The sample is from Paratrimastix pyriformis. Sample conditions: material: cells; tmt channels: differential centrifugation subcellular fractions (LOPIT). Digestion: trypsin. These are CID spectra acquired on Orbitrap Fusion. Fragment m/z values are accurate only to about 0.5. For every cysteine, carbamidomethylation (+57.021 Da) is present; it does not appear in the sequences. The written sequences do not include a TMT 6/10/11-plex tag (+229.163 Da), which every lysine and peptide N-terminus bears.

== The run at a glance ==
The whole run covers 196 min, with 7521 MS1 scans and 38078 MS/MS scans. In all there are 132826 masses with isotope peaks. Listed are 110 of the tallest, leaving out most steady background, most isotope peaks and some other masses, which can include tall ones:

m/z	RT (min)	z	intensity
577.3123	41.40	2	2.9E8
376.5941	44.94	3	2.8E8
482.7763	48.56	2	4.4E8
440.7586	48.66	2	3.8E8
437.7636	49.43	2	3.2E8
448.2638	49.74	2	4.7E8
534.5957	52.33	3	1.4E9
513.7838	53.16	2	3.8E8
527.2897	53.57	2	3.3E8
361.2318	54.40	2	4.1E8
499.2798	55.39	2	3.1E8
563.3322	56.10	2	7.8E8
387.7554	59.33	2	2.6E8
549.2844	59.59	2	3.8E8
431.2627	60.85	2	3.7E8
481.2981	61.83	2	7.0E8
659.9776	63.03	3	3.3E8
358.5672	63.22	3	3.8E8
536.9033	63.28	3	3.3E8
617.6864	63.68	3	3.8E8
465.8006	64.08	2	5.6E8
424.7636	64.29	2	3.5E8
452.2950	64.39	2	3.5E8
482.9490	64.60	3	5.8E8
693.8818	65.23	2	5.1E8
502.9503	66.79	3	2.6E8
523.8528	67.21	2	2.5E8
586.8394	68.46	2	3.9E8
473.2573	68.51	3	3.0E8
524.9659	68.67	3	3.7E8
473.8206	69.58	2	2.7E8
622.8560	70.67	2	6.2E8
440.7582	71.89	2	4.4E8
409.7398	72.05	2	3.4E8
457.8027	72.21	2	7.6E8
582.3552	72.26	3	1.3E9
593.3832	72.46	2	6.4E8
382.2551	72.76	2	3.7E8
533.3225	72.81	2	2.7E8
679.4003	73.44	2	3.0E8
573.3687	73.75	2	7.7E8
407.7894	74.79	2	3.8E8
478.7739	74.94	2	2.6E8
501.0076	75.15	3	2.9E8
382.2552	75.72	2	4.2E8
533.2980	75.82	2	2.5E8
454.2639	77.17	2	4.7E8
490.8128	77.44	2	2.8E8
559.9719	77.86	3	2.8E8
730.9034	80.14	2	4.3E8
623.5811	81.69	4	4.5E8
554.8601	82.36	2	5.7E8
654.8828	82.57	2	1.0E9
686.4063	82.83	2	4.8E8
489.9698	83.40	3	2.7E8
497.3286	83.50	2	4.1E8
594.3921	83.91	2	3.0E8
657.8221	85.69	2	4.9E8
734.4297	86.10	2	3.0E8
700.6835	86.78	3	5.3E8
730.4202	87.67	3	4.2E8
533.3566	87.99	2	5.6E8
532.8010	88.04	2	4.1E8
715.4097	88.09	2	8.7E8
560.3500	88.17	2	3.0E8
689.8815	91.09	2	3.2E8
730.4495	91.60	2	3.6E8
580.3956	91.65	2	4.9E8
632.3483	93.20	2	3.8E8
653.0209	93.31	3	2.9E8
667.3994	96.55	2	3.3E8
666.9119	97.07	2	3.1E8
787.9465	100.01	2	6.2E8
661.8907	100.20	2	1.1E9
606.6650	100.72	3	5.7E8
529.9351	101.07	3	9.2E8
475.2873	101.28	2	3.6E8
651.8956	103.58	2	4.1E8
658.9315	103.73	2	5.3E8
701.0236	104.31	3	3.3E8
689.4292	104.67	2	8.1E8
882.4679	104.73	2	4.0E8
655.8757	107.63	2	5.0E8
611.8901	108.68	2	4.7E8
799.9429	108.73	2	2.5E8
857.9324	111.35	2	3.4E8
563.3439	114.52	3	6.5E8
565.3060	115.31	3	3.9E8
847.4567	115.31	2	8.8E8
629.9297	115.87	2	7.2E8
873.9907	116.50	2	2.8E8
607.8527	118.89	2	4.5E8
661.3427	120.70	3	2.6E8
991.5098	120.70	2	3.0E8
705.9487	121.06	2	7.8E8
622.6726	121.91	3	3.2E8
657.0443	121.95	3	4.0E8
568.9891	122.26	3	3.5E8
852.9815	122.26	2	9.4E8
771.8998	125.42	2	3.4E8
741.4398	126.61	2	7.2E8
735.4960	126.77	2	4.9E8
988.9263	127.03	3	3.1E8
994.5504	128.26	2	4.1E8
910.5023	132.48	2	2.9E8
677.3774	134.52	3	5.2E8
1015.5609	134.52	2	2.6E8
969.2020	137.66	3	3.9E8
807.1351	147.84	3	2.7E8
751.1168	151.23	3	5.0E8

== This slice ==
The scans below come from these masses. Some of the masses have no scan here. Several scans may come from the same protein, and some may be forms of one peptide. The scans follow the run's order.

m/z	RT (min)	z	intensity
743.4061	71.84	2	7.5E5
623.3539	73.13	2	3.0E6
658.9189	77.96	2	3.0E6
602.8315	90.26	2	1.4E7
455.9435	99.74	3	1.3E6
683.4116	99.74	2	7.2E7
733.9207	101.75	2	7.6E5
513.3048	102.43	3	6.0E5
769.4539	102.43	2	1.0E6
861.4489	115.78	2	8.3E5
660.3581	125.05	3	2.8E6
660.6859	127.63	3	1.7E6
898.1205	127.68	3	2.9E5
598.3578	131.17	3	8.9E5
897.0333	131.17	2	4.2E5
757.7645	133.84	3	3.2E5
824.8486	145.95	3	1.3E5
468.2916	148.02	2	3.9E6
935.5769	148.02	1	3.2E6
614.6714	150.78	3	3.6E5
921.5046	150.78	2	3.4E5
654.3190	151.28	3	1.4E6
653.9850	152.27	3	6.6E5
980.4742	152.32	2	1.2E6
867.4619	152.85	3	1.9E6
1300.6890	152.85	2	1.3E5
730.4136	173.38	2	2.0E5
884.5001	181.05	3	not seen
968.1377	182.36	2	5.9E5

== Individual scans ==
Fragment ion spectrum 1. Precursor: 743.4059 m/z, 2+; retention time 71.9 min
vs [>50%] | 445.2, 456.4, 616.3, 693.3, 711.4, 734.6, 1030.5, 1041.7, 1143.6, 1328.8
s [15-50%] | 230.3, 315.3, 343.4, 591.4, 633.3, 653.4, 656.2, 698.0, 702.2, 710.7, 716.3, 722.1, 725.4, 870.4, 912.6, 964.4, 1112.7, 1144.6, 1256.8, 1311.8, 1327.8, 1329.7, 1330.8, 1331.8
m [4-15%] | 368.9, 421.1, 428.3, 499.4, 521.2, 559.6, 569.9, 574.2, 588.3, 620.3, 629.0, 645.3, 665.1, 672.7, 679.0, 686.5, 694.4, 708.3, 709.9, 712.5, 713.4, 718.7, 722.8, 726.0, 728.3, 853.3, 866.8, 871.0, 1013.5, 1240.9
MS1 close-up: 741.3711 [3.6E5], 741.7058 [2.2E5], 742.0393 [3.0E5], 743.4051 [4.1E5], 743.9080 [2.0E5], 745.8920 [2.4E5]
Annotated peaks:
m/z 315.3: a1
m/z 343.4: b1
m/z 428.3: a2 or y4-NH3
m/z 445.2: y4
m/z 456.4: b2
m/z 574.2: y5
m/z 588.3: a3
m/z 616.3: b3
m/z 645.3: y6
m/z 734.6: precursor-H2O++
m/z 870.4: y8
m/z 912.6: b6
m/z 1030.5: y9
m/z 1041.7: b7
m/z 1112.7: b8
m/z 1143.6: y10
m/z 1144.6: y10 isotope
m/z 1240.9: b9
m/z 1311.8: b10
Putative peptide: LLCQPAEAQAR - 98%
From: BTB domain-containing protein (PAPYR_1720, A0ABQ8UTG3)

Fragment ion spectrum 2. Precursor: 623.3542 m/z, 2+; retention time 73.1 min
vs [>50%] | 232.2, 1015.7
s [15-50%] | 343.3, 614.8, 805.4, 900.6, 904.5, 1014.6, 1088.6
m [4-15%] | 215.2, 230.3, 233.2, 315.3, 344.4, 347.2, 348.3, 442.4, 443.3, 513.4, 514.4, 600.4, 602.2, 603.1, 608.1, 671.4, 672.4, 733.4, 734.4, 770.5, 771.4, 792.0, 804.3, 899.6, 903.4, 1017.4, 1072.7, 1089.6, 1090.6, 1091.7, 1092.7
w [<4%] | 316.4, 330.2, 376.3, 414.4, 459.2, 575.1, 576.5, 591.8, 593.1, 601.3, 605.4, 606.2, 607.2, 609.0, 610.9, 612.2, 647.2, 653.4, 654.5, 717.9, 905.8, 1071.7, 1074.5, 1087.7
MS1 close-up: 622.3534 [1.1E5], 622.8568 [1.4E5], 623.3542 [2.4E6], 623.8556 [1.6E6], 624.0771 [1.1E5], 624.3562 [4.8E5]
Annotated peaks:
m/z 215.2: y2-NH3
m/z 232.2: y2
m/z 315.3: a1
m/z 330.2: y3-NH3
m/z 343.3: b1
m/z 347.2: y3
m/z 414.4: a2
m/z 442.4: b2
m/z 459.2: y4-NH3
m/z 513.4: b3
m/z 600.4: b4
m/z 653.4: b5-H2O
m/z 671.4: b5
m/z 733.4: y7
m/z 770.5: b6
m/z 804.3: y8
m/z 899.6: b7
m/z 903.4: y9
m/z 1014.6: b8
m/z 1071.7: b9
Putative peptide: LVASAVEDGR - 99%
From: Calponin-homology (CH) domain-containing protein (PAPYR_4786, A0ABQ8UJ58)

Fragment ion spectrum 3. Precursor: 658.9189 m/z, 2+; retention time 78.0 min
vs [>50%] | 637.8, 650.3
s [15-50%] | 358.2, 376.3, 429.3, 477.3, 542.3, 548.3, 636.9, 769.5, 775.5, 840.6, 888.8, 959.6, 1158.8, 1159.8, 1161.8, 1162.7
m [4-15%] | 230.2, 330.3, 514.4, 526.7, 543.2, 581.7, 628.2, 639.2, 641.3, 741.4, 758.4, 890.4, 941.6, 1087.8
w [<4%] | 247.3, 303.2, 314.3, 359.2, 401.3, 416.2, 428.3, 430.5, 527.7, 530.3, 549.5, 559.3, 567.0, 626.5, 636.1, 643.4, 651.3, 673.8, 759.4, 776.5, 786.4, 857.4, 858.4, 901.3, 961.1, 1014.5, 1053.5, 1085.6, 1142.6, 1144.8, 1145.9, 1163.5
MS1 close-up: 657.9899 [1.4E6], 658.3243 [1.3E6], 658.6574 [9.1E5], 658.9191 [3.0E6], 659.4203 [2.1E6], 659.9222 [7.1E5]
Annotated peaks:
m/z 330.3: a1
m/z 358.2: b1
m/z 376.3: y1
m/z 401.3: a2
m/z 429.3: b2
m/z 430.5: b2 isotope
m/z 477.3: y2
m/z 514.4: a3
m/z 530.3: y3-H2O
m/z 542.3: b3
m/z 543.2: b3 isotope
m/z 548.3: y3
m/z 549.5: y3 isotope
m/z 643.4: y4-H2O
m/z 650.3: precursor-H2O++
m/z 758.4: y5-NH3
m/z 759.4: y5-NH3 isotope
m/z 769.5: b5
m/z 775.5: y5
m/z 776.5: y5 isotope
m/z 840.6: b6
m/z 941.6: b7
m/z 959.6: y7
Putative peptide: QALNIATK - 99%
From: 60S acidic ribosomal protein P0 (PAPYR_723, A0ABQ8UW67)

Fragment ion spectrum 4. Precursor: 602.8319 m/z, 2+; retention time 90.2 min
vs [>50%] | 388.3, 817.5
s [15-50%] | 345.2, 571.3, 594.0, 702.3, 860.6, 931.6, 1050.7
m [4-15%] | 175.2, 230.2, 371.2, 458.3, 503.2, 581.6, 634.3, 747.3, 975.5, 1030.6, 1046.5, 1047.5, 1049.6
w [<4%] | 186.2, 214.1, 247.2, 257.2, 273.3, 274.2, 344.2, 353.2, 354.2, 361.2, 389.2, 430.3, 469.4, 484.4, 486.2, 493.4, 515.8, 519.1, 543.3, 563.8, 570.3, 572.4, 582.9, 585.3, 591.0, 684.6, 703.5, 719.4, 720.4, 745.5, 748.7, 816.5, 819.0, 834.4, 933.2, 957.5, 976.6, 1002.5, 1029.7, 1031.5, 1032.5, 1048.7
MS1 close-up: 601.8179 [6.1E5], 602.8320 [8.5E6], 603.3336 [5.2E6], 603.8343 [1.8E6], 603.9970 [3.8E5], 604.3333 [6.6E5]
Annotated peaks:
m/z 175.2: y1
m/z 345.2: b1
m/z 371.2: y3-NH3
m/z 388.3: y3
m/z 389.2: y3 isotope
m/z 430.3: a2
m/z 458.3: b2
m/z 503.2: y4
m/z 571.3: b3
m/z 572.4: b3 isotope
m/z 594.0: precursor-H2O++
m/z 634.3: y5
m/z 702.3: b4
m/z 703.5: b4 isotope
m/z 747.3: y6
m/z 817.5: b5
m/z 860.6: y7
m/z 931.6: b6
m/z 1002.5: a7
m/z 1030.6: b7
m/z 1031.5: b7 isotope
Putative peptide: DLLMDNVR - 99%
From: 60S acidic ribosomal protein P0 (PAPYR_723, A0ABQ8UW67)

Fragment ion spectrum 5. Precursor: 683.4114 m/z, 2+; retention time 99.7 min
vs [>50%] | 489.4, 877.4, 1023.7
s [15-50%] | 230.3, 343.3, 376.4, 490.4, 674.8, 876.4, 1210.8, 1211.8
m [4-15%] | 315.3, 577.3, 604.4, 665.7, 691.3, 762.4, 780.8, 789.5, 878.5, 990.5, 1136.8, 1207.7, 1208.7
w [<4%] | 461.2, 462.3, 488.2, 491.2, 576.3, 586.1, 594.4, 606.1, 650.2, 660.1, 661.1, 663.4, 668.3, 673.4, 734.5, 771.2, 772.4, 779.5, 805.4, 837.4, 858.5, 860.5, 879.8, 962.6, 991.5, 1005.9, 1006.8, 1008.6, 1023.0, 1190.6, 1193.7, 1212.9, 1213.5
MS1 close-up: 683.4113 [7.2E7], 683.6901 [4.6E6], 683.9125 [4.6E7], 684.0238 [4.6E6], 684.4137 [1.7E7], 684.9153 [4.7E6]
Annotated peaks:
m/z 315.3: a1
m/z 343.3: b1
m/z 376.4: y1
m/z 462.3: a2
m/z 489.4: y2
m/z 577.3: b3
m/z 604.4: y3
m/z 691.3: b4
m/z 762.4: b5
m/z 789.5: y5
m/z 876.4: y6
m/z 877.4: b6
m/z 878.5: b6 isotope
m/z 990.5: b7
m/z 991.5: b7 isotope
m/z 1023.7: y7
Putative peptide: IFSNADLK - 99%
From: 60S acidic ribosomal protein P0 (PAPYR_723, A0ABQ8UW67)

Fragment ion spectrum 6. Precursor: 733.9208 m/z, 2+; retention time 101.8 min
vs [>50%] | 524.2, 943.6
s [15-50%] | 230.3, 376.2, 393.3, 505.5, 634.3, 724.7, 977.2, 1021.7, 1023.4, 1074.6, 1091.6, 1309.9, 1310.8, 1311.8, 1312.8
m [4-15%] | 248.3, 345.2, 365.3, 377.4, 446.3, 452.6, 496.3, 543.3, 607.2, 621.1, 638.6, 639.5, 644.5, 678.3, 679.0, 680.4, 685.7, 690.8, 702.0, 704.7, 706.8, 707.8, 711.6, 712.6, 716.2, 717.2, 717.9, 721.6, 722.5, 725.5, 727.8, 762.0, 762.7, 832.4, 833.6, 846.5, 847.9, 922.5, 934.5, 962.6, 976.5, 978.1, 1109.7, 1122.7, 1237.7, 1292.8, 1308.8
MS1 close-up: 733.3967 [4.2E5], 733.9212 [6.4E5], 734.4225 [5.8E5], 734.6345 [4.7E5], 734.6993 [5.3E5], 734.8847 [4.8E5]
Annotated peaks:
m/z 365.3: a1
m/z 376.2: y1
m/z 393.3: b1
m/z 496.3: a2
m/z 505.5: y2
m/z 524.2: b2
m/z 634.3: y3
m/z 724.7: precursor-H2O++
m/z 833.6: b5
m/z 846.5: y5
m/z 943.6: y6
m/z 962.6: b6
m/z 1074.6: y7
m/z 1091.6: b7
Putative peptide: YMPLVEEK - 99%
From: Notchless protein (PAPYR_284, A0ABQ8UX47)

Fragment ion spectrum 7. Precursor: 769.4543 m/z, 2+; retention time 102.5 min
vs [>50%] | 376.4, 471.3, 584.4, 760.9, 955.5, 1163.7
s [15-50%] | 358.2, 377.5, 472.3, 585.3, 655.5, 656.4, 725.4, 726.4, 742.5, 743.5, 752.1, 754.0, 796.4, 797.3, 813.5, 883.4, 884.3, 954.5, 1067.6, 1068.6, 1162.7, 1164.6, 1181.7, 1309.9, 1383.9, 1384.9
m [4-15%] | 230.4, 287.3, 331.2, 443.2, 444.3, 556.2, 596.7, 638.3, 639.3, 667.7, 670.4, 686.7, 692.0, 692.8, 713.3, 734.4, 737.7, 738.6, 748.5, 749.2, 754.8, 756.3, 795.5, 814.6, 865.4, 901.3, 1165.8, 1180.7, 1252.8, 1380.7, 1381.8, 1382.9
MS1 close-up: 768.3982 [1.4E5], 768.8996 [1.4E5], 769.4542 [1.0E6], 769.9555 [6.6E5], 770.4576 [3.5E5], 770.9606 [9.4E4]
Annotated peaks:
m/z 287.3: b1
m/z 358.2: b2
m/z 376.4: y1
m/z 377.5: y1 isotope
m/z 443.2: a3
m/z 471.3: b3
m/z 584.4: b4
m/z 585.3: b4 isotope
m/z 638.3: y3
m/z 655.5: b5
m/z 725.4: y4
m/z 742.5: b6
m/z 760.9: precursor-H2O++
m/z 795.5: b7-H2O
m/z 796.4: y5
m/z 813.5: b7
m/z 814.6: b7 isotope
m/z 865.4: y6-H2O
m/z 883.4: y6
m/z 954.5: y7
m/z 1067.6: y8
m/z 1162.7: b10
m/z 1163.7: y9-NH3
m/z 1164.6: y9-NH3 isotope
m/z 1180.7: y9
Putative peptide: GALIASASFDK - 99%
From: Notchless protein (PAPYR_284, A0ABQ8UX47)

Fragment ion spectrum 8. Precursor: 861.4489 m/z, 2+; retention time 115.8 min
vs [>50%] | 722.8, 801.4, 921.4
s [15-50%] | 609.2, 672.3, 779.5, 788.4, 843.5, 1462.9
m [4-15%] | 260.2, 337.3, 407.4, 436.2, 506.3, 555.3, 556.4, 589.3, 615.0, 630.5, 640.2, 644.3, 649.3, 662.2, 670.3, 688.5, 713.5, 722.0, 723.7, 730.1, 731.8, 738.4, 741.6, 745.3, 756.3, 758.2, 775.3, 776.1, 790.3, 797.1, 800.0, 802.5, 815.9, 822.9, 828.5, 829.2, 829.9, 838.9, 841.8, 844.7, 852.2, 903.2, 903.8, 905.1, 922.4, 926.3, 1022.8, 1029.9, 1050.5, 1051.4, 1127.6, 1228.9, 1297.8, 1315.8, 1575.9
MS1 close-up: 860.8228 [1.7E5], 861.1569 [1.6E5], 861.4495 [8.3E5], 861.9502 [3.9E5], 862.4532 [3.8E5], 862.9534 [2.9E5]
Annotated peaks:
m/z 260.2: y2
m/z 407.4: y3
m/z 644.3: a5
m/z 672.3: b5
m/z 801.4: b6
m/z 802.5: b6 isotope
m/z 921.4: y8
m/z 922.4: y8 isotope
m/z 1050.5: y9
m/z 1051.4: y9 isotope
m/z 1127.6: b9
m/z 1228.9: b10
m/z 1297.8: b11-H2O
m/z 1315.8: b11
m/z 1462.9: b12
m/z 1575.9: b13
Putative peptide: GNTGLEPTQTSFLQ - 99%
From: 60S acidic ribosomal protein P0 (PAPYR_723, A0ABQ8UW67)

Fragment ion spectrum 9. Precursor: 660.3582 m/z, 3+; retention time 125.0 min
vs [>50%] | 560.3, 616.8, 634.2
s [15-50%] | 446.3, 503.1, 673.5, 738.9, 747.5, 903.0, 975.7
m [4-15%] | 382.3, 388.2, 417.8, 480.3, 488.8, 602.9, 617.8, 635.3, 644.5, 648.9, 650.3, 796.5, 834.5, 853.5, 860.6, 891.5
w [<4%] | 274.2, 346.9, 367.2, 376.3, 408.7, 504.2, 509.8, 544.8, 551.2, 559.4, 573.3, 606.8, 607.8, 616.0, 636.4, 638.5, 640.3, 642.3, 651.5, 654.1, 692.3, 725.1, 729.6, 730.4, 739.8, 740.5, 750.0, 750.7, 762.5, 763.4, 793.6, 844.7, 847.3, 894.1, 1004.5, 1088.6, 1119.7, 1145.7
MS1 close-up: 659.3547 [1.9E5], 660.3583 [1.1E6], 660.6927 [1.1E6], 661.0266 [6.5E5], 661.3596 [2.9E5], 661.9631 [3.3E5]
Compared with scan 4, the neutral mass is about 774.40 Da heavier. Shared peaks include scan 4's y3, y5, y6 and y7.
Annotated peaks:
m/z 346.9: b4++
m/z 382.3: b5++
m/z 388.2: y3
m/z 417.8: b6++
m/z 446.3: b7++
m/z 480.3: b2
m/z 503.1: y4 or b8++
m/z 544.8: y9++
m/z 560.3: b9++
m/z 616.8: b10++
m/z 634.2: y5
m/z 635.3: y5 isotope
m/z 644.5: y12++
m/z 673.5: b11++
m/z 738.9: b12++
m/z 747.5: y6
m/z 796.5: b13++
m/z 834.5: b6
m/z 853.5: b14++
m/z 860.6: y7
m/z 891.5: b7
m/z 903.0: b15++
m/z 975.7: y8
m/z 1145.7: y10
Putative peptide: HIPDAAGLDLLMDNVR - 99%
From: 60S acidic ribosomal protein P0 (PAPYR_723, A0ABQ8UW67)

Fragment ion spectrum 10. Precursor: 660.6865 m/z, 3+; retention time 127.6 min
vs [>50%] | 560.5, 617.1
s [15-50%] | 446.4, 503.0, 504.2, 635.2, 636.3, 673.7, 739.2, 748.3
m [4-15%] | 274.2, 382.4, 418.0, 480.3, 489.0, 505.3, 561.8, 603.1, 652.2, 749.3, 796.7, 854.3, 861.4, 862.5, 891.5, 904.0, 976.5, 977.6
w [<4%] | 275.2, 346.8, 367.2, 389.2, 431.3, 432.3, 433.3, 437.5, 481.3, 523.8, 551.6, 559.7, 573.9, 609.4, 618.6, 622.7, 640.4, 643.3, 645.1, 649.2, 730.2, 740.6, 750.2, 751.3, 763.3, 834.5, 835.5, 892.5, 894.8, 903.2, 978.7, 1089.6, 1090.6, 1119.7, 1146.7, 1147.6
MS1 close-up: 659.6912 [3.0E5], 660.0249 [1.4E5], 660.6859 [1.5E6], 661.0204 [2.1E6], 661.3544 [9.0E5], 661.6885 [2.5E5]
Against scan 9, this peptide measures about 0.98 Da heavier. Recurring here: that scan's b6++, b7, b7++, b9++, b10++, b11++, b12++ and b13++.
Annotated peaks:
m/z 274.2: y2
m/z 346.8: b4++
m/z 367.2: b1
m/z 382.4: b5++
m/z 389.2: y3
m/z 418.0: b6++
m/z 446.4: b7++
m/z 480.3: b2
m/z 481.3: b2 isotope
m/z 489.0: y8++
m/z 503.0: b8++
m/z 504.2: y4
m/z 505.3: y4 isotope
m/z 560.5: b9++
m/z 617.1: b10++
m/z 635.2: y5
m/z 636.3: y5 isotope
m/z 645.1: y12++
m/z 673.7: b11++
m/z 739.2: b12++
m/z 748.3: y6
m/z 749.3: y6 isotope
m/z 751.3: y14++
m/z 763.3: b5
m/z 796.7: b13++
m/z 834.5: b6
m/z 835.5: b6 isotope
m/z 854.3: b14++
m/z 861.4: y7
m/z 891.5: b7
m/z 892.5: b7 isotope
m/z 976.5: y8
m/z 977.6: y8 isotope
m/z 1146.7: y10
m/z 1147.6: y10 isotope
Putative peptide: HIPDAAGLDLLMDN(+0.98)VR - 98%
From: 60S acidic ribosomal protein P0 (PAPYR_723, A0ABQ8UW67)

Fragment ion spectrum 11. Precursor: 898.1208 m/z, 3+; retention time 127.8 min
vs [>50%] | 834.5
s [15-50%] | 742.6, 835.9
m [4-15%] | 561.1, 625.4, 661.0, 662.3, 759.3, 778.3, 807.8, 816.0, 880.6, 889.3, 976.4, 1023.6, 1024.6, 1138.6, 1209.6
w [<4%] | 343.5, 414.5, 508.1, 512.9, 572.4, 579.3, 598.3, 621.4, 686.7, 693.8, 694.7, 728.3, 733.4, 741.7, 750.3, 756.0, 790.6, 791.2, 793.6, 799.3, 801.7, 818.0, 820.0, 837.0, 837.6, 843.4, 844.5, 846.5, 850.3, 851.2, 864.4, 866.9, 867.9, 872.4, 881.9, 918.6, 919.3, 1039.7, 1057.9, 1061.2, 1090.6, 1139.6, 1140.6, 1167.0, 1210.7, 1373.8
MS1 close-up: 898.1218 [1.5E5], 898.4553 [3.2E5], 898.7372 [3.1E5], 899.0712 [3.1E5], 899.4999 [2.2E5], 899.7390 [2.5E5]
Annotated peaks:
m/z 579.3: y5
m/z 625.4: b9++
m/z 661.0: b10++
m/z 742.6: b11++
m/z 844.5: y15++
m/z 1023.6: y9
m/z 1024.6: y9 isotope
m/z 1138.6: y10
m/z 1139.6: y10 isotope
m/z 1209.6: y11
m/z 1210.7: y11 isotope
Putative peptide: VHPLLESDEAYADPALYAFGER - 99%
From: Uncharacterized protein (PAPYR_7665, A0ABQ8UCE4)

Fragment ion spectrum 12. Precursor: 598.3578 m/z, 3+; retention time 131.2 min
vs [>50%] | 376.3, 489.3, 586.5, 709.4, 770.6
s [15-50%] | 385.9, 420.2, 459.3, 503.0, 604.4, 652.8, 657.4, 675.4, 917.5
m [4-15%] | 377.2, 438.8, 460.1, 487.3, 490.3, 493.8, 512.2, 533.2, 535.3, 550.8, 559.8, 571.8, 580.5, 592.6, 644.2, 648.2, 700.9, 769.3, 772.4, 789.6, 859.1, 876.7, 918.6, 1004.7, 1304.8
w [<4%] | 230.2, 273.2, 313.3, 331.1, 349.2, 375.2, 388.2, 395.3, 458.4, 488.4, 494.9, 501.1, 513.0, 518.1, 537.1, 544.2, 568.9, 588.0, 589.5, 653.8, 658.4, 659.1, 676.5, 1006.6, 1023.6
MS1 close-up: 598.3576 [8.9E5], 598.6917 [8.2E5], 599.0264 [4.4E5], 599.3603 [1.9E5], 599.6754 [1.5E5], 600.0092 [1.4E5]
Compared with scan 5, the neutral mass is about 427.24 Da heavier. Recurring here: that scan's y1, y2, y3, y5, y6 and y7. Shifted by that mass: scan 5's b1 to 770.6 (b6 here), b3 to 1004.7 (b8 here), b6 to 1304.8 (b11 here).
Annotated peaks:
m/z 376.3: y1
m/z 377.2: y1 isotope
m/z 385.9: b6++
m/z 395.3: y5++
m/z 438.8: y6++
m/z 459.3: b7++ or a3
m/z 487.3: b3
m/z 488.4: b3 isotope
m/z 489.3: y2
m/z 490.3: y2 isotope
m/z 493.8: b8-H2O++
m/z 503.0: b8++
m/z 512.2: y7++
m/z 544.2: b4
m/z 550.8: b9-H2O++
m/z 559.8: b9++ or y8-H2O++
m/z 568.9: y8++
m/z 586.5: b10-H2O++
m/z 592.6: precursor-H2O+++
m/z 604.4: y3
m/z 652.8: b11++
m/z 657.4: b5
m/z 675.4: y4
m/z 676.5: y4 isotope
m/z 700.9: b12-H2O++ or b12-NH3++
m/z 709.4: b12++
m/z 770.6: b6
m/z 789.6: y5
m/z 876.7: y6
m/z 917.5: b7
m/z 918.6: b7 isotope
m/z 1004.7: b8
m/z 1006.6: y7-NH3
m/z 1023.6: y7
m/z 1304.8: b11
Putative peptide: GSIGLIFSNADLK - 99%
From: 60S acidic ribosomal protein P0 (PAPYR_723, A0ABQ8UW67)

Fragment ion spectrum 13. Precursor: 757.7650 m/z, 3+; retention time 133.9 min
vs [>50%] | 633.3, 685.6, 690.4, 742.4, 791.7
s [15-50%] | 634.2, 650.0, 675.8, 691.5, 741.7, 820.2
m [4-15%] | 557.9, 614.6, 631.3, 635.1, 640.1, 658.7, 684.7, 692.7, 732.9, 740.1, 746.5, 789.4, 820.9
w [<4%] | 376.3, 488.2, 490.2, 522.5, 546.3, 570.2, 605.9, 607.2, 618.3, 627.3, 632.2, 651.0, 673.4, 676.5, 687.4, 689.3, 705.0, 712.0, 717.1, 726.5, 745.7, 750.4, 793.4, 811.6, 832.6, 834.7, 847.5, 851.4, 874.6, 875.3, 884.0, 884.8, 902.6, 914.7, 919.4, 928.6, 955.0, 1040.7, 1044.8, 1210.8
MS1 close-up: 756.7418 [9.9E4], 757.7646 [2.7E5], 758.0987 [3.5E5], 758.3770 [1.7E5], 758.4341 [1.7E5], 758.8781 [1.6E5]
Annotated peaks:
m/z 376.3: y1
m/z 614.6: b10++ or y10++
m/z 631.3: a4
m/z 633.3: y3
m/z 634.2: y3 isotope
m/z 650.0: b11++
m/z 685.6: b12++
m/z 690.4: y4
m/z 691.5: y4 isotope
m/z 741.7: b13++
m/z 789.4: y5
m/z 791.7: b14++
m/z 820.2: b15++
m/z 902.6: y6
m/z 928.6: b7
Putative peptide: QVTTPTADALAALVGPCK - 99%
From: Uncharacterized protein (PAPYR_5224, A0ABQ8ULT6)

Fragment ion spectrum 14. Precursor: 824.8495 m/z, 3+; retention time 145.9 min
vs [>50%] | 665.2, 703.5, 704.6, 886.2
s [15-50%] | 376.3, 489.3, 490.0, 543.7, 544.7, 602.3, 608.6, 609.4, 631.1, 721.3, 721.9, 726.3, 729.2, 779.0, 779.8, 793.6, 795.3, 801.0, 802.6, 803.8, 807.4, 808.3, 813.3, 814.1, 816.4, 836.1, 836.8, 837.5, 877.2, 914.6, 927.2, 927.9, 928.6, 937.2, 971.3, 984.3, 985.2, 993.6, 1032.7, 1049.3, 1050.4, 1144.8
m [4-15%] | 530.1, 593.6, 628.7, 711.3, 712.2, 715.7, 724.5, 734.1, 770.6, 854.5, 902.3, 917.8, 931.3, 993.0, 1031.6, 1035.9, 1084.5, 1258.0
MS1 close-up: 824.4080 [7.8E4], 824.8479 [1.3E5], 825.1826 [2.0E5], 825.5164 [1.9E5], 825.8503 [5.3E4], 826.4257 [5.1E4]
Annotated peaks:
m/z 376.3: y1
m/z 489.3: y2
m/z 602.3: y3
m/z 608.6: b7++
m/z 665.2: b8++
m/z 703.5: y4
m/z 721.9: b9++
m/z 779.0: b10++
m/z 801.0: y12++
m/z 802.6: y5
m/z 836.1: b11++
m/z 854.5: b4-H2O
m/z 927.2: b13-H2O++
m/z 993.0: b14++
m/z 1031.6: y7
m/z 1049.3: b15++
m/z 1144.8: y8
m/z 1258.0: y9
Putative peptide: IN(+0.98)KGTIEILNDVTLIK - 90%
From: 60S acidic ribosomal protein P0 (PAPYR_723, A0ABQ8UW67)

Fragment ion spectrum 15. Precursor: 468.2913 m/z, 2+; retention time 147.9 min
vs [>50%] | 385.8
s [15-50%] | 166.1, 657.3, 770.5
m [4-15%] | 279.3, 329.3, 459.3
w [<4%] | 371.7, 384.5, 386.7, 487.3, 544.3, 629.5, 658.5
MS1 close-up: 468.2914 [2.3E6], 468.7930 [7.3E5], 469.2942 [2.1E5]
Compared with scan 12, the neutral mass is about 857.48 Da lighter. Shared peaks include scan 12's b3, b4, b5 and b6. Moved by the same mass: scan 12's y7 to 166.1 (y1 here).
Annotated peaks:
m/z 166.1: y1
m/z 279.3: y2
m/z 487.3: b3
m/z 544.3: b4
m/z 657.3: b5
m/z 658.5: b5 isotope
m/z 770.5: b6
Putative peptide: GSIGLIF - 99%
From: 60S acidic ribosomal protein P0 (PAPYR_723, A0ABQ8UW67)

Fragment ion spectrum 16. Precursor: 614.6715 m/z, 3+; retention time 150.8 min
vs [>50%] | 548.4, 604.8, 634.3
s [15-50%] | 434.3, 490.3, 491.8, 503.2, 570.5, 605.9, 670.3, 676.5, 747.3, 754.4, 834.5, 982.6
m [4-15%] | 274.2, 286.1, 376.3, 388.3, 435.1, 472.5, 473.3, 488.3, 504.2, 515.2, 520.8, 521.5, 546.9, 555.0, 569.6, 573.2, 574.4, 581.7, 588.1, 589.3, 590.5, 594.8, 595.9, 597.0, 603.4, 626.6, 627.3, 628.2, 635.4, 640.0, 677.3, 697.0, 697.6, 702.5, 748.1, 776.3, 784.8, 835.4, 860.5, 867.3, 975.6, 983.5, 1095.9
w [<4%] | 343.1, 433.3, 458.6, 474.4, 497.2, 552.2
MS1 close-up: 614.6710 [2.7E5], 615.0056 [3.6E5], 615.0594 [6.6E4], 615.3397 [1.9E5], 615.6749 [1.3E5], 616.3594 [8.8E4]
Compared with scan 9, the neutral mass is about 137.06 Da lighter. Recurring here: that scan's y3, y5, y6, y7 and y8. Shifted by that mass, divided by the ion's charge: scan 9's b7 to 754.4 (b6 here), b9++ to 491.8 (b8++ here), b10++ to 548.4 (b9++ here), b11++ to 604.8 (b10++ here), b12++ to 670.3 (b11++ here).
Annotated peaks:
m/z 274.2: y2
m/z 388.3: y3
m/z 434.3: b7++
m/z 488.3: y8++
m/z 491.8: b8++
m/z 503.2: y4
m/z 504.2: y4 isotope
m/z 548.4: b9++
m/z 604.8: b10++
m/z 626.6: b4
m/z 634.3: y5
m/z 635.4: y5 isotope
m/z 670.3: b11++
m/z 747.3: y6
m/z 748.1: y6 isotope
m/z 754.4: b6
m/z 834.5: b14++
m/z 860.5: y7
m/z 975.6: y8
m/z 982.6: b8
m/z 983.5: b8 isotope
Putative peptide: IPDAAGLDLLMDNVR - 99%
From: 60S acidic ribosomal protein P0 (PAPYR_723, A0ABQ8UW67)

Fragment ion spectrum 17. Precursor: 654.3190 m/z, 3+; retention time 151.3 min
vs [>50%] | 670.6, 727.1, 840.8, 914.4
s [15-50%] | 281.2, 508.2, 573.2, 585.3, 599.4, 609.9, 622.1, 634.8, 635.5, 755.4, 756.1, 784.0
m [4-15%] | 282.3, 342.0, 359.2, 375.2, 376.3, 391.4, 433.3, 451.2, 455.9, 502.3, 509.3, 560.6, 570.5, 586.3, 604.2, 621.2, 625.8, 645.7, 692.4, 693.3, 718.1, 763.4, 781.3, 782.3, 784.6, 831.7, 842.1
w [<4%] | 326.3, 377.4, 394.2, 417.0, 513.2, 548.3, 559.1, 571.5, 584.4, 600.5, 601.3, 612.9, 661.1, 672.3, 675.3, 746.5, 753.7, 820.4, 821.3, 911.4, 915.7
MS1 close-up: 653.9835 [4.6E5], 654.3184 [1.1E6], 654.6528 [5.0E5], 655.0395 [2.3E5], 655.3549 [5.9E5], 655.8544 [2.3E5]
Annotated peaks:
m/z 281.2: y2
m/z 359.2: b1
m/z 391.4: b5++
m/z 394.2: y3
m/z 451.2: y4
m/z 508.2: y5
m/z 509.3: y5 isotope
m/z 585.3: b3
m/z 586.3: b3 isotope
m/z 599.4: b9++
m/z 621.2: y6
m/z 634.8: b10++
m/z 670.6: b11++
m/z 692.4: y7
m/z 693.3: y7 isotope
m/z 718.1: b12-H2O++
m/z 727.1: b12++
m/z 755.4: b13++
m/z 781.3: b5
m/z 782.3: b5 isotope
m/z 784.0: b14++
m/z 820.4: y9
m/z 840.8: b15++
m/z 914.4: b16++
Putative peptide: EPEPVEDDGAALGGLFD at M+1 - 90%
From: 60S acidic ribosomal protein P0 (PAPYR_723, A0ABQ8UW67)

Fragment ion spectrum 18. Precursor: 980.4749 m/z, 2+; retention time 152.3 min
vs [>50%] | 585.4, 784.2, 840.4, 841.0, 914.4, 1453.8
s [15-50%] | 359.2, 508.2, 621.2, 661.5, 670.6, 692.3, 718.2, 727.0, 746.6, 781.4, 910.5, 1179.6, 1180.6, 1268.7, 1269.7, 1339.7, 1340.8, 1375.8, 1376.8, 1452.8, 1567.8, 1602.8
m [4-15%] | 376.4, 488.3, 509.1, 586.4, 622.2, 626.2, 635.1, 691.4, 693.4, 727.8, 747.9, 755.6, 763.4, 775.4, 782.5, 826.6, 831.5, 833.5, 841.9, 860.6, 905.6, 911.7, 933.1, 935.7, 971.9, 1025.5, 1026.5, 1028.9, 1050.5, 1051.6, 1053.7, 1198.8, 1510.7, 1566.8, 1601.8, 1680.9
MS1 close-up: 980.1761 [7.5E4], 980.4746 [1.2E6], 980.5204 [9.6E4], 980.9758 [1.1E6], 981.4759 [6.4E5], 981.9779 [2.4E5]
Annotated peaks:
m/z 359.2: b1
m/z 508.2: y5
m/z 585.4: b3
m/z 586.4: b3 isotope
m/z 692.3: y7
m/z 763.4: y8 or b5-H2O
m/z 781.4: b5
m/z 782.5: b5 isotope
m/z 910.5: b6
m/z 911.7: b6 isotope
m/z 1025.5: b7
m/z 1050.5: y11
m/z 1179.6: y12
m/z 1268.7: b10
m/z 1269.7: b10 isotope
m/z 1339.7: b11
m/z 1375.8: y14
m/z 1452.8: b12
m/z 1566.8: b14
m/z 1601.8: y16
Putative peptide: EPEPVEDDGAALGGLFD - 99%
From: 60S acidic ribosomal protein P0 (PAPYR_723, A0ABQ8UW67)

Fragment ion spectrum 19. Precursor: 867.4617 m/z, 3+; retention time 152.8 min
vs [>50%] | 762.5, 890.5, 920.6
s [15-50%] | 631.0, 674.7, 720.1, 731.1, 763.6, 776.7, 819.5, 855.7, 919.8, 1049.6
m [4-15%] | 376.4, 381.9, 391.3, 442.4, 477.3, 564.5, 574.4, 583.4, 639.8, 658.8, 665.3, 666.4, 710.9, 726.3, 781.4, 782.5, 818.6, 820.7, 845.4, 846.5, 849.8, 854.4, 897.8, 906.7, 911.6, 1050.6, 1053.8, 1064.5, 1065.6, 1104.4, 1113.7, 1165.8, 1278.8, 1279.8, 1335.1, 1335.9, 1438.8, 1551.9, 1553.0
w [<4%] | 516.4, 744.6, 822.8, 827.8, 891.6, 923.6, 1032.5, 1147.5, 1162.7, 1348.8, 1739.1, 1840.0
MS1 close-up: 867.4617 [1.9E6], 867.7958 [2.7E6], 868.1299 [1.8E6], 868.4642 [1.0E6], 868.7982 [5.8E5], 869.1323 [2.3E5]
Annotated peaks:
m/z 376.4: y1
m/z 381.9: y5++
m/z 442.4: b2
m/z 477.3: y2
m/z 564.5: y3
m/z 574.4: b9-H2O++
m/z 631.0: b10-H2O++
m/z 639.8: b10++
m/z 665.3: y4
m/z 666.4: y4 isotope
m/z 710.9: b11-H2O++
m/z 720.1: b11++
m/z 744.6: y5-H2O
m/z 762.5: y5
m/z 763.6: y5 isotope
m/z 776.7: b12++
m/z 845.4: y6-H2O
m/z 919.8: b14++
m/z 1032.5: y7-NH3
m/z 1049.6: y7
m/z 1050.6: y7 isotope
m/z 1064.5: b8
m/z 1065.6: b8 isotope
m/z 1162.7: y8
m/z 1165.8: b9
m/z 1278.8: b10
m/z 1279.8: b10 isotope
m/z 1438.8: b11
m/z 1551.9: b12
m/z 1553.0: b12 isotope
Putative peptide: LVTGSDDFTLCLWTPTSTK - 99%
From: Notchless protein (PAPYR_284, A0ABQ8UX47)

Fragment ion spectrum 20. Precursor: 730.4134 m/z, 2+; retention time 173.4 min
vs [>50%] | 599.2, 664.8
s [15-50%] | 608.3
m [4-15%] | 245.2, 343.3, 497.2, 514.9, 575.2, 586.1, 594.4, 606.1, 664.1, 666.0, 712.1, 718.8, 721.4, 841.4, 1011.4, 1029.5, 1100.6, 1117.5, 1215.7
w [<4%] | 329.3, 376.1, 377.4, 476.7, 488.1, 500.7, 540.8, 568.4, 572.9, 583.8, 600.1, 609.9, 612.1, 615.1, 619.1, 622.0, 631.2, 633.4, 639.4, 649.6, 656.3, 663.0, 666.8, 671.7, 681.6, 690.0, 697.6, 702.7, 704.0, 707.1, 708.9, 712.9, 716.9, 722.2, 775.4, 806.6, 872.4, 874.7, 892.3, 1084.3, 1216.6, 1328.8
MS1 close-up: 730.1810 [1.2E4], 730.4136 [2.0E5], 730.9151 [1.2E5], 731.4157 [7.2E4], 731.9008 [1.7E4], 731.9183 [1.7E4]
Annotated peaks:
m/z 245.2: y2
m/z 343.3: b1
m/z 568.4: b3
m/z 721.4: precursor-H2O++
m/z 841.4: b5
m/z 892.3: y7
m/z 1029.5: b7
m/z 1100.6: y9-NH3
m/z 1117.5: y9
m/z 1215.7: b8
m/z 1216.6: b8 isotope
Putative peptide: LPQLCSTWLI - 95%
From: a variant or close relative of Uncharacterized protein (PAPYR_5224, A0ABQ8ULT6)

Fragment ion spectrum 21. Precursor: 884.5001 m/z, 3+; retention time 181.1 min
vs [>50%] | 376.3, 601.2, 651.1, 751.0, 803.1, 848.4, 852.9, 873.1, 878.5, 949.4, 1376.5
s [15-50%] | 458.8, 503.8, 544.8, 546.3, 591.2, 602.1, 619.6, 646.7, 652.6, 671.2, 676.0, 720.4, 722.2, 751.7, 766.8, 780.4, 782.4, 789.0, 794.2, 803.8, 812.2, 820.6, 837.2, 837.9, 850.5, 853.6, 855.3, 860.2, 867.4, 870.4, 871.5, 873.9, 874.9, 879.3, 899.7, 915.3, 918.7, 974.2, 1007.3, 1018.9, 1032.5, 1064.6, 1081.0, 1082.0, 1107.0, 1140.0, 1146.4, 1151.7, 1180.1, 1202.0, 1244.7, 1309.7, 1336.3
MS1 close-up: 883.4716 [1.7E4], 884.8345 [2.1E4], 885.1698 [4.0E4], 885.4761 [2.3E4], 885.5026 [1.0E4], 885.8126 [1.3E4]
Annotated peaks:
m/z 751.0: b12++
m/z 782.4: y14++
m/z 878.5: y7 or b6
m/z 949.4: y8
m/z 1064.6: y9
m/z 1107.0: b19++ or y20++
m/z 1151.7: y10
Putative peptide: LPPDLLPILVEASDAPLQTYTR - 90%
From: Uncharacterized protein (PAPYR_5224, A0ABQ8ULT6)

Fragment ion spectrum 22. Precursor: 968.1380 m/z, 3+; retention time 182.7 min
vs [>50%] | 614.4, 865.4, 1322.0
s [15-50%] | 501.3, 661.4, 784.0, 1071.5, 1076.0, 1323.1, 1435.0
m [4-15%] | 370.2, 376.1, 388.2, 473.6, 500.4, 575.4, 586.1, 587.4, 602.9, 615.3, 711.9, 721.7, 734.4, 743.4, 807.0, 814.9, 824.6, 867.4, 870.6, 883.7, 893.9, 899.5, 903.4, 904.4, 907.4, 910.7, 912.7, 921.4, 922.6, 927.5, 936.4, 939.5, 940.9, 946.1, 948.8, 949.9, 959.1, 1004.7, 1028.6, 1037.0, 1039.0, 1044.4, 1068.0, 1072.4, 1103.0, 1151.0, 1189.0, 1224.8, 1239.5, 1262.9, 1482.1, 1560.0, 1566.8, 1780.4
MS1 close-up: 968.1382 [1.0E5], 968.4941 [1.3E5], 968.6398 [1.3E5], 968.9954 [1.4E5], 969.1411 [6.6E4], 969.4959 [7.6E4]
Annotated peaks: none made
Putative peptide: unknown

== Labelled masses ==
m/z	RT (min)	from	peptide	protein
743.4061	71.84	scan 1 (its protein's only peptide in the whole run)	LLCQPAEAQAR	BTB domain-containing protein (A0ABQ8UTG3) (rests on one peptide)
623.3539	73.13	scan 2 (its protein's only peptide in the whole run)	LVASAVEDGR	Calponin-homology (CH) domain-containing protein (A0ABQ8UJ58) (rests on one peptide)
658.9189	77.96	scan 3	QALNIATK	60S acidic ribosomal protein P0 (A0ABQ8UW67)
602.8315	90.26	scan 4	DLLMDNVR	60S acidic ribosomal protein P0 (A0ABQ8UW67)
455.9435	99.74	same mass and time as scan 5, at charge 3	IFSNADLK	60S acidic ribosomal protein P0 (A0ABQ8UW67)
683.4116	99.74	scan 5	IFSNADLK	60S acidic ribosomal protein P0 (A0ABQ8UW67)
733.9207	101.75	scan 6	YMPLVEEK	Notchless protein (A0ABQ8UX47)
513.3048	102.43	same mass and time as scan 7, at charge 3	GALIASASFDK	Notchless protein (A0ABQ8UX47)
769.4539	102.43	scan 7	GALIASASFDK	Notchless protein (A0ABQ8UX47)
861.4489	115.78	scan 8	GNTGLEPTQTSFLQ	60S acidic ribosomal protein P0 (A0ABQ8UW67)
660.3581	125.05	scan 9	HIPDAAGLDLLMDNVR	60S acidic ribosomal protein P0 (A0ABQ8UW67)
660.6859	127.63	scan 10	HIPDAAGLDLLMDN(+0.98)VR	60S acidic ribosomal protein P0 (A0ABQ8UW67)
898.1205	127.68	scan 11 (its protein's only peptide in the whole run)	VHPLLESDEAYADPALYAFGER	Uncharacterized protein (A0ABQ8UCE4) (rests on one peptide)
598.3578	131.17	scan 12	GSIGLIFSNADLK	60S acidic ribosomal protein P0 (A0ABQ8UW67)
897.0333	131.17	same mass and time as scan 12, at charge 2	GSIGLIFSNADLK	60S acidic ribosomal protein P0 (A0ABQ8UW67)
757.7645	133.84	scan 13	QVTTPTADALAALVGPCK	Uncharacterized protein (A0ABQ8ULT6)
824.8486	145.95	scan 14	IN(+0.98)KGTIEILNDVTLIK	60S acidic ribosomal protein P0 (A0ABQ8UW67)
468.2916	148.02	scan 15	GSIGLIF	60S acidic ribosomal protein P0 (A0ABQ8UW67)
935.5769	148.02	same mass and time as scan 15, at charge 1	GSIGLIF	60S acidic ribosomal protein P0 (A0ABQ8UW67)
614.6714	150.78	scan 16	IPDAAGLDLLMDNVR	60S acidic ribosomal protein P0 (A0ABQ8UW67)
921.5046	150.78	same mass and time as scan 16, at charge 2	IPDAAGLDLLMDNVR	60S acidic ribosomal protein P0 (A0ABQ8UW67)
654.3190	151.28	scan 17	EPEPVEDDGAALGGLFD at M+1	60S acidic ribosomal protein P0 (A0ABQ8UW67)
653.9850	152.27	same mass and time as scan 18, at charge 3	EPEPVEDDGAALGGLFD	60S acidic ribosomal protein P0 (A0ABQ8UW67)
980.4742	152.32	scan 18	EPEPVEDDGAALGGLFD	60S acidic ribosomal protein P0 (A0ABQ8UW67)
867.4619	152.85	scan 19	LVTGSDDFTLCLWTPTSTK	Notchless protein (A0ABQ8UX47)
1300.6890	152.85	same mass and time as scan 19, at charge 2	LVTGSDDFTLCLWTPTSTK	Notchless protein (A0ABQ8UX47)
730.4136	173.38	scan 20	LPQLCSTWLI	a variant or close relative of Uncharacterized protein (A0ABQ8ULT6)
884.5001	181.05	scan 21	LPPDLLPILVEASDAPLQTYTR	Uncharacterized protein (A0ABQ8ULT6)
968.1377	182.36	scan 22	unknown	-

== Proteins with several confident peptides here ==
- Scans 3, 4, 5, 8, 9, 10, 12, 14, 15, 16, 17 and 18: 10 peptides of 60S acidic ribosomal protein P0 (PAPYR_723, A0ABQ8UW67). These scans cover residues 71-99, 129-165 and 297-313 of its 313 residues.
- Scans 6, 7 and 19: 3 peptides of Notchless protein (PAPYR_284, A0ABQ8UX47). These scans cover residues 339-357, 379-389 and 842-849 of its 1087 residues.
- Scans 13, 20 and 21: 3 peptides of Uncharacterized protein (PAPYR_5224, A0ABQ8ULT6) or of its close relatives.